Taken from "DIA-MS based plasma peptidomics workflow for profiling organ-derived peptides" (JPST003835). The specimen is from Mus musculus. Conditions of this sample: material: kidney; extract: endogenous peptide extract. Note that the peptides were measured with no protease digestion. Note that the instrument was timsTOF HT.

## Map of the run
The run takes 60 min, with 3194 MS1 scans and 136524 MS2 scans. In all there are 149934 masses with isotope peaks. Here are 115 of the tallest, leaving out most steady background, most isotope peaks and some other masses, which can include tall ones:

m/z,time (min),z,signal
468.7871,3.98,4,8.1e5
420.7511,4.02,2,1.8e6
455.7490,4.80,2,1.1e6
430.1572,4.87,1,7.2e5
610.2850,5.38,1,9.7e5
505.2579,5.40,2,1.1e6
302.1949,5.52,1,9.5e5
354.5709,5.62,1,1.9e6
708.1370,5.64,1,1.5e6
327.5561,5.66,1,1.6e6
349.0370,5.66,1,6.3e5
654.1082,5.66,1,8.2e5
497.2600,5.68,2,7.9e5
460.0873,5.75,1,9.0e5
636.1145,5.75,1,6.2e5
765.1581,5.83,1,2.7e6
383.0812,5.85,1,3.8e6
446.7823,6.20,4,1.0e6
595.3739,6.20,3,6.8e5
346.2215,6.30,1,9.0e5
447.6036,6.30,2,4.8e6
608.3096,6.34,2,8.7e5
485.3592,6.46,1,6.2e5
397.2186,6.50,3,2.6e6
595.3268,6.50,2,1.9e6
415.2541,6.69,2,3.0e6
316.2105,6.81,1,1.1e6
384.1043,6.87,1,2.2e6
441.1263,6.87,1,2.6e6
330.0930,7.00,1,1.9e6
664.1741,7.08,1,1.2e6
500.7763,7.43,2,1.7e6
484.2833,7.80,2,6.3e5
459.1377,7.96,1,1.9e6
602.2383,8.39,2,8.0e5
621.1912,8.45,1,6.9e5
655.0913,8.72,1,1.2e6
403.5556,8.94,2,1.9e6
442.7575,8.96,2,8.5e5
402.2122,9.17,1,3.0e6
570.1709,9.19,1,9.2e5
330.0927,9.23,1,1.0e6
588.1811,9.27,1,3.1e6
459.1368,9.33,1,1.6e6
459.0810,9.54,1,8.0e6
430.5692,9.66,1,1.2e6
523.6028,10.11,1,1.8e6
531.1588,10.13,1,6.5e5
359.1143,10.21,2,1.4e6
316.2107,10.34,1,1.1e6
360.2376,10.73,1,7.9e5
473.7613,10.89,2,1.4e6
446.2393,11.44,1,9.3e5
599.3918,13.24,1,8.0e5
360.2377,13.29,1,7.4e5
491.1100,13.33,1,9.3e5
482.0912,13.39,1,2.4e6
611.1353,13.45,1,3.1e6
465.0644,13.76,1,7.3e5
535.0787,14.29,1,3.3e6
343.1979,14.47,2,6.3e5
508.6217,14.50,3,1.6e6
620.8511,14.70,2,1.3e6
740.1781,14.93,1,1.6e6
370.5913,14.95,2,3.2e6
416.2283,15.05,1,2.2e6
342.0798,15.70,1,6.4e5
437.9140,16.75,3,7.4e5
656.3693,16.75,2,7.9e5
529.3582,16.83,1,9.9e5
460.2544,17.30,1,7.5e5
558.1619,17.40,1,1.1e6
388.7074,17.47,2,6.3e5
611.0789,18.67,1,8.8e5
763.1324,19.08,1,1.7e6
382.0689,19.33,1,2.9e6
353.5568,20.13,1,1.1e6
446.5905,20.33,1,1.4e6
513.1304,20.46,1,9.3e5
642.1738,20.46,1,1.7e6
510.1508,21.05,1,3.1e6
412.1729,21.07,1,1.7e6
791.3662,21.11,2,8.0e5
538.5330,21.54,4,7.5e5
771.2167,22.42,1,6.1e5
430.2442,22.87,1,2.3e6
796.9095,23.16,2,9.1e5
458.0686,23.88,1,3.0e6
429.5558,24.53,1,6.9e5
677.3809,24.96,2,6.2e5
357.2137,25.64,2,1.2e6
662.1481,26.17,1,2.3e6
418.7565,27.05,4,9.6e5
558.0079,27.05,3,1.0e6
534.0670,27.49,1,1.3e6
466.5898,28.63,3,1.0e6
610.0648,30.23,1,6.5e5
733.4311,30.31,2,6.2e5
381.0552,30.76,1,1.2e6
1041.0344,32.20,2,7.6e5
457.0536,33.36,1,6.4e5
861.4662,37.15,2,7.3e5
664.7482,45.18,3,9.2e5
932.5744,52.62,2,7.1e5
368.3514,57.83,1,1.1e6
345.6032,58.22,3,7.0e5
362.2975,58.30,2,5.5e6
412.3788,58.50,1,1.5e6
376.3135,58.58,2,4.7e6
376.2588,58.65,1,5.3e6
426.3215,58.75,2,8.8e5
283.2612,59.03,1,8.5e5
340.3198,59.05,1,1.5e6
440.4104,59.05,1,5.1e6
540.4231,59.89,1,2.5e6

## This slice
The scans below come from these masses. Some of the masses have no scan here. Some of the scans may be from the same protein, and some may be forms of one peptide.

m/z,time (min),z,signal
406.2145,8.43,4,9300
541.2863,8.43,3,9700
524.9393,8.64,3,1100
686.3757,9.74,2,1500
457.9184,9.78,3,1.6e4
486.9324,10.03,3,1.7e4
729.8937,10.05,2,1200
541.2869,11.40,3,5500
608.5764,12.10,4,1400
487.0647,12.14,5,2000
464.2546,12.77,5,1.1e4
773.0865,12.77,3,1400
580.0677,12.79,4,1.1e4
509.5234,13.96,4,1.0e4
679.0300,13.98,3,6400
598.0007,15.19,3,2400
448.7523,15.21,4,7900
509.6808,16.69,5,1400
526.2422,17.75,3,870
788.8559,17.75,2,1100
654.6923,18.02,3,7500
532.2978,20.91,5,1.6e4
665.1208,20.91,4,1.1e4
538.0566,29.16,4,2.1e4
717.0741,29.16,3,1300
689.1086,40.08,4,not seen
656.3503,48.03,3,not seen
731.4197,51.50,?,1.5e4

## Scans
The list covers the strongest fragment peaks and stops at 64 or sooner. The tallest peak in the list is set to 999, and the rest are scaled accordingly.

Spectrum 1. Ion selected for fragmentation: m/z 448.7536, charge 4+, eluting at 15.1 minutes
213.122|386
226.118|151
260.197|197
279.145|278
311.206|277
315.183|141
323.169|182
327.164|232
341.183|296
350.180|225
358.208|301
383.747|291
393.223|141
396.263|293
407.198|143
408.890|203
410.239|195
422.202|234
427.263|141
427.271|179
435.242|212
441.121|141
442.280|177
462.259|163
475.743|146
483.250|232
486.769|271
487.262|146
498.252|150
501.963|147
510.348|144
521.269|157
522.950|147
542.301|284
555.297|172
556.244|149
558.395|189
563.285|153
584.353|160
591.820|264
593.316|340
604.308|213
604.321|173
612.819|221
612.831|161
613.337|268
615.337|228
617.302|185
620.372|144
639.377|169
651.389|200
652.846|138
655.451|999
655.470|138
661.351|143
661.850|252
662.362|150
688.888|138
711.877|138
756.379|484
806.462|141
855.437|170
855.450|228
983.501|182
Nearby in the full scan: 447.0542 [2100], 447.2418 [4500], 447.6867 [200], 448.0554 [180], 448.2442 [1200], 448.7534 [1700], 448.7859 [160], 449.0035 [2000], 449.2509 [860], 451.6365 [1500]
Top candidate: IQKTPQIQVYSRHPP
Probability correct: 99%
Not ruled out: none
From: Beta-2-microglobulin (B2m, P01887)
Ion assignments: 213.122 -> y2 +PP | 350.180 -> y3 +H | 593.316 -> y5 +SR | 756.379 -> y6 +Y | 855.450 -> y7 +V | 983.501 -> y8 +Q | 612.831 -> y10++ +QI | 408.890 -> y10+++ | 661.351 -> y11++ +P | 711.877 -> y12++ +T | 483.250 -> y8-H2O++ | 604.321 -> y10-NH3++ | 652.846 -> y11-NH3++ | 591.820 -> b10-NH3++ | 327.164 -> internal-TPQ | 358.208 -> internal-QKT

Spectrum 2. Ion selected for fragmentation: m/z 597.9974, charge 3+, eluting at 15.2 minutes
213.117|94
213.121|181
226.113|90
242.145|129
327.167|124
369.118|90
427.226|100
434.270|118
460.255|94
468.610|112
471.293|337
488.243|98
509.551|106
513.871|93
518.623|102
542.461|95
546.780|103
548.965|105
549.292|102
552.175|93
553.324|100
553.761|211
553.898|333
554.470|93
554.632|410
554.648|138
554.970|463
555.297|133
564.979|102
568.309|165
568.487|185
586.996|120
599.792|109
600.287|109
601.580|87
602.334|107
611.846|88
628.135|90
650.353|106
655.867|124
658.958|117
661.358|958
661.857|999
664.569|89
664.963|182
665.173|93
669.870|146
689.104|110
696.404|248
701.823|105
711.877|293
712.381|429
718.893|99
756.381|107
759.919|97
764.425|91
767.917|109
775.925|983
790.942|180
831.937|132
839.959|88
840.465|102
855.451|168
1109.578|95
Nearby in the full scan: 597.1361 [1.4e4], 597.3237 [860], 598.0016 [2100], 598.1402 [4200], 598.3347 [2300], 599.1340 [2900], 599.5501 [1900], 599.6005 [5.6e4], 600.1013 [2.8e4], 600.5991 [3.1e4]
Same neutral mass as scan 1, at another charge and at about the same time. Recurring here: that scan's y2, y6, y7, y11++ and y12++.
Top candidate: IQKTPQIQVYSRHPP
Probability correct: 99%
Not ruled out: none
From: Beta-2-microglobulin (B2m, P01887)
Ion assignments: 213.121 -> y2 +PP | 756.381 -> y6 | 855.451 -> y7 +V | 661.358 -> y11++ | 711.877 -> y12++ +T | 775.925 -> y13++ +K | 839.959 -> y14++ +Q | 242.145 -> b2 +IQ | 471.293 -> b4 +KT | 696.404 -> b6 +PQ | 327.167 -> internal-TPQ | 661.857 -> y11++ iso1 | 712.381 -> y12++ iso1 | 840.465 -> y14++ iso1

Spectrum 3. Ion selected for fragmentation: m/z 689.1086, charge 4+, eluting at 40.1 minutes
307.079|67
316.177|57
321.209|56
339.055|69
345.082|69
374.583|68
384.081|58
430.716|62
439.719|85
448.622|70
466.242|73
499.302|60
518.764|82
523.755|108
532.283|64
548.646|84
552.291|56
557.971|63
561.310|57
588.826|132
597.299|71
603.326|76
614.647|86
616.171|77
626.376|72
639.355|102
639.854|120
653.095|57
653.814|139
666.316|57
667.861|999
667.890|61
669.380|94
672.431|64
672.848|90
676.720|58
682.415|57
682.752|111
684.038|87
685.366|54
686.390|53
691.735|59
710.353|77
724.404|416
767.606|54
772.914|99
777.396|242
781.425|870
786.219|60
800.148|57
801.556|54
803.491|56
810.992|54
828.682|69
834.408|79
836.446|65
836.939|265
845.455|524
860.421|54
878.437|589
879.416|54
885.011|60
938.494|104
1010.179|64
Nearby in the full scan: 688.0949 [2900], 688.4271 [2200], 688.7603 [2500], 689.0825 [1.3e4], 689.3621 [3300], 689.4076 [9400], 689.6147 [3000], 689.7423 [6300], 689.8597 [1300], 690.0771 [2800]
Top candidate: GIRFSSETWQNLGTLQRLAEAGYR
Probability correct: 99%
Not ruled out: none
From: Putative protein-lysine deacylase ABHD14B (Abhd14b, Q8VCR7)
Ion assignments: 466.242 -> y4 | 666.316 -> y6 +AE | 532.283 -> y9++ +QRL | 588.826 -> y10++ +L | 639.355 -> y11++ +T | 667.861 -> y12++ +G | 724.404 -> y13++ +L | 781.425 -> y14++ +N | 845.455 -> y15++ +Q | 938.494 -> y16++ +W | 561.310 -> b5 | 777.396 -> b7 +SE | 878.437 -> b8 +T | 439.719 -> b8++ | 653.814 -> b11++ +WQN | 710.353 -> b12++ +L | 772.914 -> y14-NH3++ | 836.446 -> y15-H2O++ | 860.421 -> b8-H2O | 430.716 -> b8-H2O++ | 523.755 -> b9-H2O++ | 639.854 -> y11++ iso1

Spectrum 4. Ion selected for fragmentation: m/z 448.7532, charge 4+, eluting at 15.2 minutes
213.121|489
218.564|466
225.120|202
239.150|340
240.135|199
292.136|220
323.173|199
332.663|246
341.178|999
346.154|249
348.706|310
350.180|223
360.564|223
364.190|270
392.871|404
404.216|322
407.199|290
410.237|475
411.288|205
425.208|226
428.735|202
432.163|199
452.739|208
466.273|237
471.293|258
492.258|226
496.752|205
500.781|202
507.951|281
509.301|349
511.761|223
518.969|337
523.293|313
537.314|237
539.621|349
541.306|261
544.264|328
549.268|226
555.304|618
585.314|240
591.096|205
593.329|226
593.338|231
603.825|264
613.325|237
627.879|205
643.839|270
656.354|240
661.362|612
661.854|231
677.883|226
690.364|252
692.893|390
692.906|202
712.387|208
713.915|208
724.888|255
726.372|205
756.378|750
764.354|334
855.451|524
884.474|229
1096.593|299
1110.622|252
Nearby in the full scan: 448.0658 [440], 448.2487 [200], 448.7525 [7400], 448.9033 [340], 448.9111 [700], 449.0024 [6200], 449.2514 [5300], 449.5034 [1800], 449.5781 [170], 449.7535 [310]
Same precursor as scan 1 and at about the same time. The peaks in common include that scan's y2, y3, y6, y7 and y11++.
Top candidate: IQKTPQIQVYSRHPP
Probability correct: 99%
Not ruled out: none
From: Beta-2-microglobulin (B2m, P01887)
Ion assignments: 213.121 -> y2 +PP | 350.180 -> y3 +H | 756.378 -> y6 +YSR | 855.451 -> y7 +V | 492.258 -> y8++ +Q | 1096.593 -> y9 +I | 661.362 -> y11++ +PQ | 471.293 -> b4 | 348.706 -> b6++ +PQ | 603.825 -> y10-H2O++ | 225.120 -> b2-NH3 | 544.264 -> internal-YSRH

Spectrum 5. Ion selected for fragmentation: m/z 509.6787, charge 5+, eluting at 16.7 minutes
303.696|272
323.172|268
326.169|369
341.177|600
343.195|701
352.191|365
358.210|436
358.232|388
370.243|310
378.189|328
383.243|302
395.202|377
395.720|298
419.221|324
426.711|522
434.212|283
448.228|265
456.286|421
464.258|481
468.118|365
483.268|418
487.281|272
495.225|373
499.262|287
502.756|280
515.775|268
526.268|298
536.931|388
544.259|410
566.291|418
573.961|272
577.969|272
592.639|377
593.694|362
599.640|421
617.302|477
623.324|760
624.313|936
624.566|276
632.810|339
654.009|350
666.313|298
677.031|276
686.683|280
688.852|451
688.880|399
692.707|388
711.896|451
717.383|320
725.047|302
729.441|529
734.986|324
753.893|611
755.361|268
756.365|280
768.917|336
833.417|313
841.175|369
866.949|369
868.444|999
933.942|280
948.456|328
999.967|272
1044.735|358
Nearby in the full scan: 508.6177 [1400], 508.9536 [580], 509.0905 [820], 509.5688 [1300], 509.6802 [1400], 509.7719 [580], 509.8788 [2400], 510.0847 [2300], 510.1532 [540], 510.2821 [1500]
Top candidate: IQKTPQIQVYSRHPPENGKPNI
Probability correct: 60%
Not ruled out: none
From: Beta-2-microglobulin (B2m, P01887), if the peptide is right
Ion assignments: 343.195 -> y3 +PNI | 868.444 -> y8 | 370.243 -> b3 +IQK | 326.169 -> y3-NH3

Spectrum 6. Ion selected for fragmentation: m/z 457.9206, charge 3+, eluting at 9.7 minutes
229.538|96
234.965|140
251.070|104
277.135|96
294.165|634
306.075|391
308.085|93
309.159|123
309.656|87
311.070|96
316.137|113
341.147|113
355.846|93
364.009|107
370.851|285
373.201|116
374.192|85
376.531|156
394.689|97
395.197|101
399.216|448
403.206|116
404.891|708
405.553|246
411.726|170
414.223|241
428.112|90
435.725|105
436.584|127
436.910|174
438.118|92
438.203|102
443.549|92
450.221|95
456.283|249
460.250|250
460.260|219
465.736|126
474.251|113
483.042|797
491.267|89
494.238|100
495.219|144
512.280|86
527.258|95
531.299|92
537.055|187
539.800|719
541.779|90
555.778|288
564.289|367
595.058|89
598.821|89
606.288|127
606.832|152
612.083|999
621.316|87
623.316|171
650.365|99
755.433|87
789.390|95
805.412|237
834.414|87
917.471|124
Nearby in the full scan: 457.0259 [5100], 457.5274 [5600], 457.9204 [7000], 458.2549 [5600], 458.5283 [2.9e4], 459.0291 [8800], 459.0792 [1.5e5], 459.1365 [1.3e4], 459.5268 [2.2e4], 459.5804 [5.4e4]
Top candidate: RHPPENGKPNIL
Probability correct: 99%
Not ruled out: none
From: Beta-2-microglobulin (B2m, P01887)
Ion assignments: 456.283 -> y4 | 755.433 -> y7 +NGK | 491.267 -> y9++ +PE | 539.800 -> y10++ +P | 294.165 -> b2 +RH | 309.159 -> b5++ +PPE | 394.689 -> b7++ +NG | 564.289 -> b10++ +KPN | 277.135 -> b2-NH3 | 373.201 -> b3-H2O | 374.192 -> b3-NH3 | 450.221 -> b8-NH3++ | 555.778 -> b10-NH3++ | 495.219 -> internal-PPENG

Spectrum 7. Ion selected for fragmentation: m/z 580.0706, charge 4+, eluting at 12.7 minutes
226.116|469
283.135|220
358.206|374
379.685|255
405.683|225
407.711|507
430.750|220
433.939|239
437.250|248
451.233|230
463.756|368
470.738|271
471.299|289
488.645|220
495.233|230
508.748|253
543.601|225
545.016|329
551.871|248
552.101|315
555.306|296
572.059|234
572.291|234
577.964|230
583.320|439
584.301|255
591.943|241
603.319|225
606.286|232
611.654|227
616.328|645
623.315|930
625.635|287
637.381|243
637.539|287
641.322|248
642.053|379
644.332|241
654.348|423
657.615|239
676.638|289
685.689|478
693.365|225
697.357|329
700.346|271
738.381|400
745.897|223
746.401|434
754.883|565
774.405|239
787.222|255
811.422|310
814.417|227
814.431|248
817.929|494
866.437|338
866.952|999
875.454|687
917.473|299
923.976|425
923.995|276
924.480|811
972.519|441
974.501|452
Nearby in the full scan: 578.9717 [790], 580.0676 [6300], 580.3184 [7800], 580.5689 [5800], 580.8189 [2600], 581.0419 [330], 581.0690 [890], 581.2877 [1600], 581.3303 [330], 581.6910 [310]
Compared with scan 1, the neutral mass is about 525.27 Da heavier. Shifted by that mass, divided by the ion's charge: scan 1's y2 to 738.381 (y7 here), y3 to 875.454 (y8 here), y11++ to 923.976 (y16++ here), y12++ to 974.501 (y17++ here).
Top candidate: IQKTPQIQVYSRHPPENGKP
Probability correct: 90%
Not ruled out: none
From: Beta-2-microglobulin (B2m, P01887)
Ion assignments: 641.322 -> y6 | 738.381 -> y7 +P | 875.454 -> y8 +H | 754.883 -> y13++ | 811.422 -> y14++ +I | 923.976 -> y16++ +PQ | 616.328 -> y16+++ | 974.501 -> y17++ +T | 471.299 -> b4 | 623.315 -> y6-H2O | 866.437 -> y15-H2O++ | 866.952 -> y15-NH3++ | 358.206 -> internal-QKT | 924.480 -> y16++ iso1

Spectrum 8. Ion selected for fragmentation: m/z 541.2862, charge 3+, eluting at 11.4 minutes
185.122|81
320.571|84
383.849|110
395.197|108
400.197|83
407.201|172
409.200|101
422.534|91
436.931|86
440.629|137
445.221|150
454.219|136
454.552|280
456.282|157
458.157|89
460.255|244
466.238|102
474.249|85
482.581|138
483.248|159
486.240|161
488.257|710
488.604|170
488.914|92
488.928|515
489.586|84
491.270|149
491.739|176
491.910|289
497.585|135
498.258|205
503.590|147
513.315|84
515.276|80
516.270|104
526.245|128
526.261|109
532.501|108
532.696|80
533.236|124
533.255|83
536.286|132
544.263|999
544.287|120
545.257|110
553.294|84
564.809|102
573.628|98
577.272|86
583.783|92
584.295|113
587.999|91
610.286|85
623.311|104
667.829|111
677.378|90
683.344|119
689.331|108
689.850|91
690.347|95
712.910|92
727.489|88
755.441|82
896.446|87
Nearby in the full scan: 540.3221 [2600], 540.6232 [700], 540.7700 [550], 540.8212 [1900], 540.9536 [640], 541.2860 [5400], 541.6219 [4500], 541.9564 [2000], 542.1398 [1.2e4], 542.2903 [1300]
Relative to scan 6, the neutral mass is about 250.10 Da heavier. Shared peaks include that scan's y4, y7 and y9++. Moved by the same mass, divided by the ion's charge: scan 6's b2 to 544.263 (b4 here), b10++ to 689.331 (b12++ here).
Top candidate: YSRHPPENGKPNIL
Probability correct: 90%
Not ruled out: none
From: Beta-2-microglobulin (B2m, P01887)
Ion assignments: 456.282 -> y4 | 755.441 -> y7 +NGK | 491.270 -> y9++ +PE | 407.201 -> b3 +YSR | 544.263 -> b4 +H | 583.783 -> b10++ | 689.331 -> b12++ +PN | 677.378 -> y12-H2O++ | 526.245 -> b4-H2O | 623.311 -> b5-H2O | 526.261 -> internal-PENGK

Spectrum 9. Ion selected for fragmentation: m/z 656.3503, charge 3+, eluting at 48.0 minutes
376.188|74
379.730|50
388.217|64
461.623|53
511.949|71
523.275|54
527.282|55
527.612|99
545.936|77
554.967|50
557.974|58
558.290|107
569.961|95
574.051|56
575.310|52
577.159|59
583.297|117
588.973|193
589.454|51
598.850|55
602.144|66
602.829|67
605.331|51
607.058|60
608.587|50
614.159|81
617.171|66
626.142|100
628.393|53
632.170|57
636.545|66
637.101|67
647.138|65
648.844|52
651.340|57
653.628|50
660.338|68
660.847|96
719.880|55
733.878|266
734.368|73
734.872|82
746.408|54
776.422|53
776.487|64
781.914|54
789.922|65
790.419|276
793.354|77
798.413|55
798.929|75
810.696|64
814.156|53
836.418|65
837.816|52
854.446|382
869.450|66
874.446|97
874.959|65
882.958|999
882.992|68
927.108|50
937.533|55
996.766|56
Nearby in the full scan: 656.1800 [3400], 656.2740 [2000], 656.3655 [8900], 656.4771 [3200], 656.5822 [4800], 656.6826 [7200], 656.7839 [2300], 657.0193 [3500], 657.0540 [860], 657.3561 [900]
Top candidate: KPDEWHKGLLDFLQGLA
Probability correct: 90%
Not ruled out: none
From: Putative protein-lysine deacylase ABHD14B (Abhd14b, Q8VCR7)
Ion assignments: 388.217 -> y4 | 793.354 -> b6 | 602.829 -> b10++ | 660.338 -> b11++ +D | 733.878 -> b12++ +F | 790.419 -> b13++ +L | 854.446 -> b14++ +Q | 882.958 -> b15++ +G | 651.340 -> b11-H2O++ | 781.914 -> b13-NH3++ | 874.446 -> b15-NH3++ | 376.188 -> internal-LDF

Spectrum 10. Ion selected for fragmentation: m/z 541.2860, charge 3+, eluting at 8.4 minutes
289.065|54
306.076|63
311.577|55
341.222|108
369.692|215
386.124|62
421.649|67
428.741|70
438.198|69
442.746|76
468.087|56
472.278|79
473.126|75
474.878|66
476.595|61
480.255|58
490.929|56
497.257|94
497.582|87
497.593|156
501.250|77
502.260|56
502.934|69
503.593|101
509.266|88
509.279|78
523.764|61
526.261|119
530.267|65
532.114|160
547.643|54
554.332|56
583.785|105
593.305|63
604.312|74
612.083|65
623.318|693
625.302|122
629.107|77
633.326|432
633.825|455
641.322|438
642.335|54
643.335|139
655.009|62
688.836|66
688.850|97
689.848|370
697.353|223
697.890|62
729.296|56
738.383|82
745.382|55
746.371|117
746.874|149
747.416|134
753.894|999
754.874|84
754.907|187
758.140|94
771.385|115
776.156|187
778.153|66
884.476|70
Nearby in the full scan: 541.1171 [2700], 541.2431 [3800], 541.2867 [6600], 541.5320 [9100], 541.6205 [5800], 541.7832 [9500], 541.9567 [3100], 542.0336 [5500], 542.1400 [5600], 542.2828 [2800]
Compared with scan 7, the neutral mass is about 695.42 Da lighter. Recurring here: scan 7's y6, y7 and y13++.
Top candidate: IQVYSRHPPENGKP
Probability correct: 99%
Not ruled out: none
From: Beta-2-microglobulin (B2m, P01887)
Ion assignments: 641.322 -> y6 | 738.383 -> y7 +P | 369.692 -> y7++ | 754.874 -> y13++ | 503.593 -> y13+++ | 341.222 -> b3 +IQV | 747.416 -> b6 +YSR | 884.476 -> b7 +H | 442.746 -> b7++ | 604.312 -> b10++ +PPE | 689.848 -> b12++ +NG | 753.894 -> b13++ +K | 526.261 -> y5-H2O | 623.318 -> y6-H2O | 746.371 -> y13-NH3++ | 745.382 -> b13-NH3++ | 438.198 -> internal-PPEN | 746.874 -> y13-NH3++ iso1

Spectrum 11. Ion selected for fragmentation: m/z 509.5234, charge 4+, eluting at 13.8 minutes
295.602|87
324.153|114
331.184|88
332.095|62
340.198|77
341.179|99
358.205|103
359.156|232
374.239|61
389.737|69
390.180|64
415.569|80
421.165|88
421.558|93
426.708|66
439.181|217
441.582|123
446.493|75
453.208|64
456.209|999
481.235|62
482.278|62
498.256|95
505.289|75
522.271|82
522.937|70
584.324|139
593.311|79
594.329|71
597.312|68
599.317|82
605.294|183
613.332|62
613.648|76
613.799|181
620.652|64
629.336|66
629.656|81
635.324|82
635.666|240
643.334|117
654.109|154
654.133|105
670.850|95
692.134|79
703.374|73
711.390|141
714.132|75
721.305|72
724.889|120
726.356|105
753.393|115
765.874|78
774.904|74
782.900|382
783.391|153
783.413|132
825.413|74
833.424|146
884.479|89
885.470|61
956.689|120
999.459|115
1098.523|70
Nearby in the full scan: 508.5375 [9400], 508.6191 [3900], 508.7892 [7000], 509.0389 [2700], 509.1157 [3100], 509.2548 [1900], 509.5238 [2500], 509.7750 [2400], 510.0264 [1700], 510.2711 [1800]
Against scan 1, this peptide measures about 243.08 Da heavier. Moved by the same mass, divided by the ion's charge: scan 1's y2 to 456.209 (y4 here), y6 to 999.459 (y8 here), y7 to 1098.523 (y9 here), y11++ to 782.900 (y13++ here), y12++ to 833.424 (y14++ here).
Top candidate: IQKTPQIQVYSRHPPEN
Probability correct: 90%
Not ruled out: none
From: Beta-2-microglobulin (B2m, P01887)
Ion assignments: 359.156 -> y3 +PEN | 456.209 -> y4 +P | 999.459 -> y8 | 1098.523 -> y9 +V | 613.799 -> y10++ +Q | 782.900 -> y13++ +PQI | 522.271 -> y13+++ | 833.424 -> y14++ +T | 439.181 -> y4-NH3 | 605.294 -> y10-NH3++ | 340.198 -> b6-NH3++ | 324.153 -> internal-PPE

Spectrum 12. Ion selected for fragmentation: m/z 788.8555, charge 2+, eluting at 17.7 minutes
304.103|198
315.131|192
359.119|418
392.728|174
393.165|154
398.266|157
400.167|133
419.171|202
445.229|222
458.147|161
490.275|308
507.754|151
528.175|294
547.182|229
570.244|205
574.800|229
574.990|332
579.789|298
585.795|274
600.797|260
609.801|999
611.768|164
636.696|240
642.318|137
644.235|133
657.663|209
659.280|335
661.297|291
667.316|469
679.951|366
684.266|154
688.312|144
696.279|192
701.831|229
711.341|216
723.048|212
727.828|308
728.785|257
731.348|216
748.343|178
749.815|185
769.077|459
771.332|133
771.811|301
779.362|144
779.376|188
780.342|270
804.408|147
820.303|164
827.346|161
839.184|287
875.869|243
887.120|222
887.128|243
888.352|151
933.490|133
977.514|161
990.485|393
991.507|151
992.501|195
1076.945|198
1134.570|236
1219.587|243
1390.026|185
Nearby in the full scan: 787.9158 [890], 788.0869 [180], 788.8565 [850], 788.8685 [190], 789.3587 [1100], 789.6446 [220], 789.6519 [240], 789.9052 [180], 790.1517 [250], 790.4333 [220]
Top candidate: DQDPMGSSSFQHLK
Probability correct: 90%
Not ruled out: none
From: Putative protein-lysine deacylase ABHD14B (Abhd14b, Q8VCR7)
Ion assignments: 933.490 -> y8 | 990.485 -> y9 +G | 609.801 -> y11++ +PM | 667.316 -> y12++ +D | 731.348 -> y13++ +Q | 359.119 -> b3 +DQD | 644.235 -> b6 +PMG | 600.797 -> y11-H2O++ | 780.342 -> prec-NH3++

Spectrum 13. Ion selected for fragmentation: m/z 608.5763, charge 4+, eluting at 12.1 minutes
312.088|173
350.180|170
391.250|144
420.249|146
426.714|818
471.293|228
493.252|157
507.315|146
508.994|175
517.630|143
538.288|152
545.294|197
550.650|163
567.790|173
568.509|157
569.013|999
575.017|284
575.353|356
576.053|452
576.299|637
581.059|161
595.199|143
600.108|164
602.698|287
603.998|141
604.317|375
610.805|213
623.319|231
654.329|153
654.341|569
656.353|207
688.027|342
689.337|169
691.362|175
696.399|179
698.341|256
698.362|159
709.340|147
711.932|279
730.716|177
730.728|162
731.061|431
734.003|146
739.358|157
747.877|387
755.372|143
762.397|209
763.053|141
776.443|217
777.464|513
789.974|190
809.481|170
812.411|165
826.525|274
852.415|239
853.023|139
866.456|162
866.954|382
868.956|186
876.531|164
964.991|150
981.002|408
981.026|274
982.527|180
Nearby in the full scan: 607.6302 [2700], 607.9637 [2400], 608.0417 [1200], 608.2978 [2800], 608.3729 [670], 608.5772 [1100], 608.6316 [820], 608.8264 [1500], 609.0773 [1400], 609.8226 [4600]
Relative to scan 7, the neutral mass is about 114.02 Da heavier. Recurring here: scan 7's b4. Shifted by that mass, divided by the ion's charge: scan 7's y7 to 852.415 (y8 here), y16++ to 981.002 (y17++ here), y16+++ to 654.341 (y17+++ here).
Top candidate: IQKTPQIQVYSRHPPENGKPN
Probability correct: 90%
Not ruled out: none
From: Beta-2-microglobulin (B2m, P01887)
Ion assignments: 755.372 -> y7 | 852.415 -> y8 +P | 426.714 -> y8++ | 698.341 -> y12++ | 747.877 -> y13++ +V | 981.002 -> y17++ | 654.341 -> y17+++ | 688.027 -> y18+++ +T | 730.716 -> y19+++ +K | 471.293 -> b4 | 696.399 -> b6 +PQ | 809.481 -> b7 +I | 689.337 -> y12-H2O++ | 739.358 -> y13-NH3++ | 604.317 -> prec-NH3++++

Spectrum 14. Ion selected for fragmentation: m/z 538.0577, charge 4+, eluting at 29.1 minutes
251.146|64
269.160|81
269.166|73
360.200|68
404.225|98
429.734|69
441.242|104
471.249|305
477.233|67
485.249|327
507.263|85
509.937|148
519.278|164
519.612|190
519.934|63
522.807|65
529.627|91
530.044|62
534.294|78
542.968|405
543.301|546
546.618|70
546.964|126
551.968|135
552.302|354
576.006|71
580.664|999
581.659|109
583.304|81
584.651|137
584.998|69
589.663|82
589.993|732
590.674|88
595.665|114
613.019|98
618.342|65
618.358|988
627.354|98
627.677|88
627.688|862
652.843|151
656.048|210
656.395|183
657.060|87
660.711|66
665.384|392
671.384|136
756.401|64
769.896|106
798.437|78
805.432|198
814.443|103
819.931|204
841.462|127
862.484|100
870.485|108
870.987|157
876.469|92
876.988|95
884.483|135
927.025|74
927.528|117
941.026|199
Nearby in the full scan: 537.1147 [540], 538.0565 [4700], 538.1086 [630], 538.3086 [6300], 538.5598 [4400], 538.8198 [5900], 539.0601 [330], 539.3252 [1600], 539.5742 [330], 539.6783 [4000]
Top candidate: RETRPGSGQPVRFSVLLLH
Probability correct: 99%
Not ruled out: none
From: Putative protein-lysine deacylase ABHD14B (Abhd14b, Q8VCR7)
Ion assignments: 269.160 -> y2 +LH | 543.301 -> b4 | 485.249 -> b9++ | 583.304 -> b11++ +PV | 441.242 -> b12+++ +R | 519.278 -> b14+++ +FS | 552.302 -> b15+++ +V | 884.483 -> b16++ +L | 589.993 -> b16+++ | 941.026 -> b17++ +L | 627.688 -> b17+++ | 665.384 -> b18+++ +L | 652.843 -> b12-NH3++ | 769.896 -> b14-NH3++ | 519.612 -> b14+++ iso1

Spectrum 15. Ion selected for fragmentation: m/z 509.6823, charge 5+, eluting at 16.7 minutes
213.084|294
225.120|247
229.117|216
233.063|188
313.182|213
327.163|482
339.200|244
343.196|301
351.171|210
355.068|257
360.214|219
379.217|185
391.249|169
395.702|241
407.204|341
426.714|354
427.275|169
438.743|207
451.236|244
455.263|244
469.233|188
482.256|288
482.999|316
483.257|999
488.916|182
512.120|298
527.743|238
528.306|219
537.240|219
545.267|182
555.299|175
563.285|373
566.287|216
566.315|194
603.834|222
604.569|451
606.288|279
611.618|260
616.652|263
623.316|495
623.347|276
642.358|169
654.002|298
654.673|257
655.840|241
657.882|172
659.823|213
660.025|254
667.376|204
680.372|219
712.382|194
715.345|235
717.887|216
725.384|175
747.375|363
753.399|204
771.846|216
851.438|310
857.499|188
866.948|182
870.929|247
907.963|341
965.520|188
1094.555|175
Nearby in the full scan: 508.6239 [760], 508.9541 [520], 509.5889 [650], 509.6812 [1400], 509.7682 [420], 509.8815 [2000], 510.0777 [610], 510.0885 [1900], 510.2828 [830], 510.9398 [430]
Top candidate: IQKTPQIQVYSRHPPENGKPNI
Probability correct: 60%
Not ruled out: none
From: Beta-2-microglobulin (B2m, P01887), if the peptide is right
Ion assignments: 343.196 -> y3 +PNI | 528.306 -> y5 +GK | 642.358 -> y6 +N | 965.520 -> y9 +PPE | 483.257 -> y9++ | 229.117 -> y2-NH3 | 753.399 -> y7-H2O | 851.438 -> y8-NH3 | 225.120 -> b2-NH3

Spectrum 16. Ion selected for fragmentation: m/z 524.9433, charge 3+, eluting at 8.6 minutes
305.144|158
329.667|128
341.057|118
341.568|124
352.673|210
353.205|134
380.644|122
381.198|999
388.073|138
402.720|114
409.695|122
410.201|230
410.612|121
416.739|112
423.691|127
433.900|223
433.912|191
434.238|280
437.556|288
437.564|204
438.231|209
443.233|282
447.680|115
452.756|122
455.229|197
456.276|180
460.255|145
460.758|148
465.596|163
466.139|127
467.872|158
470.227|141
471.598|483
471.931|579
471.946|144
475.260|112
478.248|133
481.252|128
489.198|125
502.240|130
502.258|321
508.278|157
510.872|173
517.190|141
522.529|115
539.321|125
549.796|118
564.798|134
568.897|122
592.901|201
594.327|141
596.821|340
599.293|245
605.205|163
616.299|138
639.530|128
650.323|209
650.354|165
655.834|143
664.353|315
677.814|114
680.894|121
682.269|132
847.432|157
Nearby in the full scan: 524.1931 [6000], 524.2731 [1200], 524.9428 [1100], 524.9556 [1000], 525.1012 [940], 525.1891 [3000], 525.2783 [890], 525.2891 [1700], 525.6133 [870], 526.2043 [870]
Top candidate: SRHPPENGKPNILN
Probability correct: 90%
Not ruled out: none
From: Beta-2-microglobulin (B2m, P01887)
Ion assignments: 596.821 -> y11++ | 381.198 -> b3 +SRH | 478.248 -> b4 +P | 352.673 -> b6++ +PE | 409.695 -> b7++ +N | 502.258 -> b9++ +GK | 664.353 -> b12++ +PNI | 599.293 -> b11-NH3++ | 655.834 -> b12-NH3++ | 353.205 -> a3

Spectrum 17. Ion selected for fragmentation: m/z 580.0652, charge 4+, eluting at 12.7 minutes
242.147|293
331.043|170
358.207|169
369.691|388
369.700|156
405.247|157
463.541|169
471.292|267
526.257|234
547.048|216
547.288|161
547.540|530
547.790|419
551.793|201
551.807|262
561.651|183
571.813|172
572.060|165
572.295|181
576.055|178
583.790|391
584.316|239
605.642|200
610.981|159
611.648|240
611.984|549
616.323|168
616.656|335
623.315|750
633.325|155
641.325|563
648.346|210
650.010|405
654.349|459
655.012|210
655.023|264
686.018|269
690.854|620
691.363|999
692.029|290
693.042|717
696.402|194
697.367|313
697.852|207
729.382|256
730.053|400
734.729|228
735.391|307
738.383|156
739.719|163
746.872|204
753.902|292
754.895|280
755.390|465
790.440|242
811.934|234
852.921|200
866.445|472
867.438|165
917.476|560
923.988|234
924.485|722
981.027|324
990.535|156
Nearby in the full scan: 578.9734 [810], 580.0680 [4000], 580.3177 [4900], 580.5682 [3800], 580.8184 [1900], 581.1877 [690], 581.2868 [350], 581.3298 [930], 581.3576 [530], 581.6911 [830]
Same precursor as scan 7 and at about the same time. The peaks in common include scan 7's b4, y6, y7, y16++ and y16+++.
Top candidate: IQKTPQIQVYSRHPPENGKP
Probability correct: 99%
Not ruled out: none
From: Beta-2-microglobulin (B2m, P01887)
Ion assignments: 641.325 -> y6 | 738.383 -> y7 +P | 369.691 -> y7++ | 690.854 -> y12++ | 923.988 -> y16++ | 616.323 -> y16+++ | 650.010 -> y17+++ +T | 735.391 -> y19+++ +QK | 551.793 -> y19++++ | 242.147 -> b2 +IQ | 471.292 -> b4 +KT | 696.402 -> b6 +PQ | 405.247 -> b7++ +I | 790.440 -> b13++ | 692.029 -> b18+++ | 734.729 -> b19+++ +K | 526.257 -> y5-H2O | 623.315 -> y6-H2O | 866.445 -> y15-H2O++ | 358.207 -> internal-QKT | 616.656 -> y16+++ iso1

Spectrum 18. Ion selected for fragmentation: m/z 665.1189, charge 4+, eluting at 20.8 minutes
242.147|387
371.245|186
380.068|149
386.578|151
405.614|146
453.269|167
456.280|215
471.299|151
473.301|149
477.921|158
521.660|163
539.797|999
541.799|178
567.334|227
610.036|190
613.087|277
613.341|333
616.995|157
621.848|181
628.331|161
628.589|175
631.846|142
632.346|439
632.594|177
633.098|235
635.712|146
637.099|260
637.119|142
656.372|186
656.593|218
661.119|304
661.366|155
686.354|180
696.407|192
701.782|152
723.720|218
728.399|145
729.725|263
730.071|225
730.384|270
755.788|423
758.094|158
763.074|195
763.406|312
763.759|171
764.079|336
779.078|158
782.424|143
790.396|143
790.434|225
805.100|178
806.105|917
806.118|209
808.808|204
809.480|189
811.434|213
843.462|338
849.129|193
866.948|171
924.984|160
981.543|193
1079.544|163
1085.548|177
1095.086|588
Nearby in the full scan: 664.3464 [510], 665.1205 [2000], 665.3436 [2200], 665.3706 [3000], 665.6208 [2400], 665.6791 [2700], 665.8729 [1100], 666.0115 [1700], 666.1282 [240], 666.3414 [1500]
Against scan 13, this peptide measures about 226.17 Da heavier. Recurring here: scan 13's b4, b6 and b7. Shifted by that mass, divided by the ion's charge: that scan's y7 to 981.543 (y9 here), y8++ to 539.797 (y10++ here), y12++ to 811.434 (y14++ here), y17+++ to 729.725 (y19+++ here), y18+++ to 763.406 (y20+++ here).
Top candidate: IQKTPQIQVYSRHPPENGKPNIL
Probability correct: 90%
Not ruled out: none
From: Beta-2-microglobulin (B2m, P01887)
Ion assignments: 456.280 -> y4 | 981.543 -> y9 | 539.797 -> y10++ +P | 811.434 -> y14++ | 924.984 -> y16++ +QV | 616.995 -> y16+++ | 729.725 -> y19+++ +PQI | 763.406 -> y20+++ +T | 806.105 -> y21+++ +K | 242.147 -> b2 +IQ | 471.299 -> b4 +KT | 696.407 -> b6 +PQ | 809.480 -> b7 +I | 790.434 -> b13++ | 805.100 -> b21+++

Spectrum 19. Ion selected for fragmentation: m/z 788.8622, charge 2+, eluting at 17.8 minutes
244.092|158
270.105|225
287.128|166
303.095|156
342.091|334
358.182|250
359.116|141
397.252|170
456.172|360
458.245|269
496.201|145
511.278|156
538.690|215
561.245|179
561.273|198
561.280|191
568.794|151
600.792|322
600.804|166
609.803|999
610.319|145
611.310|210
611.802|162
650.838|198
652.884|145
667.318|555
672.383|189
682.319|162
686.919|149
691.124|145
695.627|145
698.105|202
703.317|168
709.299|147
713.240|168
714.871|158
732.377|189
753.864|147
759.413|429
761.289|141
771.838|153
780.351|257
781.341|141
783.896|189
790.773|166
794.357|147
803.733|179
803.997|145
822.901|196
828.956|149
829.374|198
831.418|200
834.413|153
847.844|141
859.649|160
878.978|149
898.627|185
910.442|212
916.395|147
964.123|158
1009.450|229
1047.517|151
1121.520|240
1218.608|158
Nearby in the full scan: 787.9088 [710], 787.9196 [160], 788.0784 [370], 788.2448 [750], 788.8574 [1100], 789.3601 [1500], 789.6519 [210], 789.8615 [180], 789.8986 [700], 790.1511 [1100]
Same precursor as scan 12 and at about the same time. Shared peaks include scan 12's b3, y11++ and y12++.
Top candidate: DQDPMGSSSFQHLK
Probability correct: 90%
Not ruled out: none
From: Putative protein-lysine deacylase ABHD14B (Abhd14b, Q8VCR7)
Ion assignments: 397.252 -> y3 +HLK | 672.383 -> y5 +FQ | 759.413 -> y6 +S | 1121.520 -> y10 | 561.273 -> y10++ | 1218.608 -> y11 +P | 609.803 -> y11++ | 667.318 -> y12++ +D | 244.092 -> b2 +DQ | 359.116 -> b3 +D | 456.172 -> b4 +P | 458.245 -> y8-H2O++ | 600.792 -> y11-H2O++ | 342.091 -> b3-NH3 | 780.351 -> prec-NH3++

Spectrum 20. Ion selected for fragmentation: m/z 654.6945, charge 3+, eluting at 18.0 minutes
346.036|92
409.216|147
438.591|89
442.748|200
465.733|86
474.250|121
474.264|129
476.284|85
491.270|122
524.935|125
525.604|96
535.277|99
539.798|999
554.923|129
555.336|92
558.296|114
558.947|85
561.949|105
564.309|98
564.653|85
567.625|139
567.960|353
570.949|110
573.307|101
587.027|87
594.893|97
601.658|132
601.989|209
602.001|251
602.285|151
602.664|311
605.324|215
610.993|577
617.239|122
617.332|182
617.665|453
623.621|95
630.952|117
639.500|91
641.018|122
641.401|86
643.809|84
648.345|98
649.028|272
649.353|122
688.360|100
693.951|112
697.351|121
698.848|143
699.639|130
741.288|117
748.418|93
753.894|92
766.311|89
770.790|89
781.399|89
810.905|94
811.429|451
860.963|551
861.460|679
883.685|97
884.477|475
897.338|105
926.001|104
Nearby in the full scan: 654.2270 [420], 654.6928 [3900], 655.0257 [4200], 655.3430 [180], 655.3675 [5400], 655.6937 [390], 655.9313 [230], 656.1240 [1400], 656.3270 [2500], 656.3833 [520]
Relative to scan 10, this peptide measures about 340.23 Da heavier. Recurring here: scan 10's b7, b7++ and b13++.
Top candidate: IQVYSRHPPENGKPNIL
Probability correct: 90%
Not ruled out: none
From: Beta-2-microglobulin (B2m, P01887)
Ion assignments: 641.401 -> y6 | 811.429 -> y14++ | 860.963 -> y15++ +V | 884.477 -> b7 | 442.748 -> b7++ | 491.270 -> b8++ +P | 539.798 -> b9++ +P | 753.894 -> b13++ | 573.307 -> b5-H2O | 861.460 -> y15++ iso1

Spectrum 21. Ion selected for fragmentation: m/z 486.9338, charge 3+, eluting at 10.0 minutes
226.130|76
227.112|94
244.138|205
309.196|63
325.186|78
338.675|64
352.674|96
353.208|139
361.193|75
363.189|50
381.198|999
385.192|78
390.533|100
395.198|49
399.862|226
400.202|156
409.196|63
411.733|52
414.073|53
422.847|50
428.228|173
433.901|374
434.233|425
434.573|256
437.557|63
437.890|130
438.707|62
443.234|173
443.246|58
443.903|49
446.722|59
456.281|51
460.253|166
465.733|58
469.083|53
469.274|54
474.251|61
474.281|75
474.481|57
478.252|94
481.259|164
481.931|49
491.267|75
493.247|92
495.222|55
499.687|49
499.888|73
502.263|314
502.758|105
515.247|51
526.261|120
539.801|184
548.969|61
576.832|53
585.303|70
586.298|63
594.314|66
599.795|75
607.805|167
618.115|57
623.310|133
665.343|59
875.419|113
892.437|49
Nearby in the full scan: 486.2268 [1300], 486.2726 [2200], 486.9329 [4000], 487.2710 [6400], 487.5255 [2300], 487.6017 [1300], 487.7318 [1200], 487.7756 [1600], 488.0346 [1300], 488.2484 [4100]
Relative to scan 6, this peptide measures about 87.04 Da heavier. The peaks in common include that scan's y4, y9++ and y10++. Shifted by that mass, divided by the ion's charge: scan 6's b2 to 381.198 (b3 here), b5++ to 352.674 (b6++ here), b10++ to 607.805 (b11++ here).
Top candidate: SRHPPENGKPNIL
Probability correct: 99%
Not ruled out: none
From: Beta-2-microglobulin (B2m, P01887)
Ion assignments: 456.281 -> y4 | 491.267 -> y9++ | 539.801 -> y10++ +P | 244.138 -> b2 +SR | 381.198 -> b3 +H | 478.252 -> b4 +P | 352.674 -> b6++ +PE | 875.419 -> b8 +NG | 502.263 -> b9++ +K | 607.805 -> b11++ +PN | 434.233 -> y8-NH3++ | 226.130 -> b2-H2O | 227.112 -> b2-NH3 | 363.189 -> b3-H2O | 493.247 -> b9-H2O++ | 353.208 -> a3 | 481.259 -> prec-NH3+++ | 325.186 -> internal-PNI | 495.222 -> internal-PPENG | 526.261 -> internal-PENGK | 623.310 -> internal-PPENGK

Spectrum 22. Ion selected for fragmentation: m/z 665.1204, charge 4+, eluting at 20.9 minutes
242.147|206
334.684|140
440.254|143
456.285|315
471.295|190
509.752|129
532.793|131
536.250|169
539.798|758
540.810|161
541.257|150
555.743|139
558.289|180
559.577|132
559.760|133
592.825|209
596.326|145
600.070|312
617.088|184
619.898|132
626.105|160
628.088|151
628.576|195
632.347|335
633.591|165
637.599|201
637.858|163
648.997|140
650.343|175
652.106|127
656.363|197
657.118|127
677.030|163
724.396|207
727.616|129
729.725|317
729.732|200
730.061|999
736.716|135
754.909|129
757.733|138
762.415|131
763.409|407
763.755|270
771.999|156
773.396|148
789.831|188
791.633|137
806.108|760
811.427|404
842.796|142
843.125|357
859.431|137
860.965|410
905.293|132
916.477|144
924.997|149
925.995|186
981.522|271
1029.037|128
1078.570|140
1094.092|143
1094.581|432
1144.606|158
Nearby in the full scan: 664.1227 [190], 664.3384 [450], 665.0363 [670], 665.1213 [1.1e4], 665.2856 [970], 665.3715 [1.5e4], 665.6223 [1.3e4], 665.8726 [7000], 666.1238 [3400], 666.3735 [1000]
Same precursor as scan 18 and at about the same time. Recurring here: scan 18's y4, y9, y10++, y14++, y16++, y19+++, y20+++ and y21+++.
Top candidate: IQKTPQIQVYSRHPPENGKPNIL
Probability correct: 90%
Not ruled out: none
From: Beta-2-microglobulin (B2m, P01887)
Ion assignments: 456.285 -> y4 | 981.522 -> y9 | 1078.570 -> y10 +P | 539.798 -> y10++ | 811.427 -> y14++ | 860.965 -> y15++ +V | 924.997 -> y16++ +Q | 1094.092 -> y19++ +PQI | 729.725 -> y19+++ | 1144.606 -> y20++ +T | 763.409 -> y20+++ | 806.108 -> y21+++ +K | 242.147 -> b2 +IQ | 471.295 -> b4 +KT | 842.796 -> b22+++ | 916.477 -> y16-NH3++ | 1029.037 -> b18-NH3++ | 440.254 -> internal-TPQI | 843.125 -> b22+++ iso1

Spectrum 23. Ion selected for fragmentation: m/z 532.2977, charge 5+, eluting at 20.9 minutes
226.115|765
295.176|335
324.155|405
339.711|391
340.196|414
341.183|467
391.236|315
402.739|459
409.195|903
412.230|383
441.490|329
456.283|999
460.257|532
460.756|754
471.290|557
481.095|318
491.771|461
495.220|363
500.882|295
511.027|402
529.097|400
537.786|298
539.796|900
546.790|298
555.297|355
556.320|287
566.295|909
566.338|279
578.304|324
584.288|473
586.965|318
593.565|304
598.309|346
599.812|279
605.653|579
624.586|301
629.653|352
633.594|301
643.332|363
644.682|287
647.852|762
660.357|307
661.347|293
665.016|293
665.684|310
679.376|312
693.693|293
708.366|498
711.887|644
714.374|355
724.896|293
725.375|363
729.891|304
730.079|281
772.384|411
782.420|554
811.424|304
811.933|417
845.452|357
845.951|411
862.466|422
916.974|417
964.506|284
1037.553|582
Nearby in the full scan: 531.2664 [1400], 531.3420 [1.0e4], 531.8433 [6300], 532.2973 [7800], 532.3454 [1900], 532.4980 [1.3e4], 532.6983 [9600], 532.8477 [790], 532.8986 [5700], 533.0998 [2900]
The same neutral mass as scan 22, in a different charge state and at about the same time. Recurring here: scan 22's b4, y4, y10++ and y14++.
Top candidate: IQKTPQIQVYSRHPPENGKPNIL
Probability correct: 90%
Not ruled out: none
From: Beta-2-microglobulin (B2m, P01887)
Ion assignments: 456.283 -> y4 | 539.796 -> y10++ | 729.891 -> y13++ +SRH | 811.424 -> y14++ +Y | 471.290 -> b4 | 1037.553 -> b18++ | 964.506 -> y9-NH3 | 599.812 -> y11-NH3++ | 679.376 -> b6-NH3 | 324.155 -> internal-PPE | 340.196 -> internal-KPN | 495.220 -> internal-PPENG | 811.933 -> y14++ iso1

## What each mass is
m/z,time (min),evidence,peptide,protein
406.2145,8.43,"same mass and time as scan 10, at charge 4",IQVYSRHPPENGKP,B2m
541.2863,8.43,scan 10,IQVYSRHPPENGKP,B2m
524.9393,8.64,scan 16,SRHPPENGKPNILN,B2m
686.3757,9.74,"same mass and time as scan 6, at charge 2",RHPPENGKPNIL,B2m
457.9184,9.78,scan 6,RHPPENGKPNIL,B2m
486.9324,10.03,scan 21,SRHPPENGKPNIL,B2m
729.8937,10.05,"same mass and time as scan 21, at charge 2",SRHPPENGKPNIL,B2m
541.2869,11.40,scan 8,YSRHPPENGKPNIL,B2m
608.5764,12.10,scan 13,IQKTPQIQVYSRHPPENGKPN,B2m
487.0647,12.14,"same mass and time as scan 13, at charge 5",IQKTPQIQVYSRHPPENGKPN,B2m
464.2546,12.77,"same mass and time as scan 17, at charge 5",IQKTPQIQVYSRHPPENGKP,B2m
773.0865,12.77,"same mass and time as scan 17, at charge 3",IQKTPQIQVYSRHPPENGKP,B2m
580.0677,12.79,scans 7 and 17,IQKTPQIQVYSRHPPENGKP,B2m
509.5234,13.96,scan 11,IQKTPQIQVYSRHPPEN,B2m
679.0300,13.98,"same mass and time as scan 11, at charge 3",IQKTPQIQVYSRHPPEN,B2m
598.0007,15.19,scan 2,IQKTPQIQVYSRHPP,B2m
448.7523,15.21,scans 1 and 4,IQKTPQIQVYSRHPP,B2m
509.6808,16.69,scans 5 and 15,IQKTPQIQVYSRHPPENGKPNI (uncertain),"B2m, if the peptide is right"
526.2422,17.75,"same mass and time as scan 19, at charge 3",DQDPMGSSSFQHLK,Abhd14b
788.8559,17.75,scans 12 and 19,DQDPMGSSSFQHLK,Abhd14b
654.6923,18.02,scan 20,IQVYSRHPPENGKPNIL,B2m
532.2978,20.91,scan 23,IQKTPQIQVYSRHPPENGKPNIL,B2m
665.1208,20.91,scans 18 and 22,IQKTPQIQVYSRHPPENGKPNIL,B2m
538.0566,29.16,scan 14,RETRPGSGQPVRFSVLLLH,Abhd14b
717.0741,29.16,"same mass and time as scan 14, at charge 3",RETRPGSGQPVRFSVLLLH,Abhd14b
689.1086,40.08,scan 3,GIRFSSETWQNLGTLQRLAEAGYR,Abhd14b
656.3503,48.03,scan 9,KPDEWHKGLLDFLQGLA,Abhd14b
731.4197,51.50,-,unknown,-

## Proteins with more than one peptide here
- Scans 1, 2, 4, 6, 7, 8, 10, 11, 13, 16, 17, 18, 20, 21, 22 and 23: 11 peptides of Beta-2-microglobulin (B2m, P01887). These scans cover residues 21-44 of its 119 residues. Scans 5 and 15 may belong here too.
- Scans 3, 9, 12, 14 and 19: 4 peptides of Putative protein-lysine deacylase ABHD14B (Abhd14b, Q8VCR7). These scans cover residues 21-63, 160-173 and 194-210 of its 210 residues.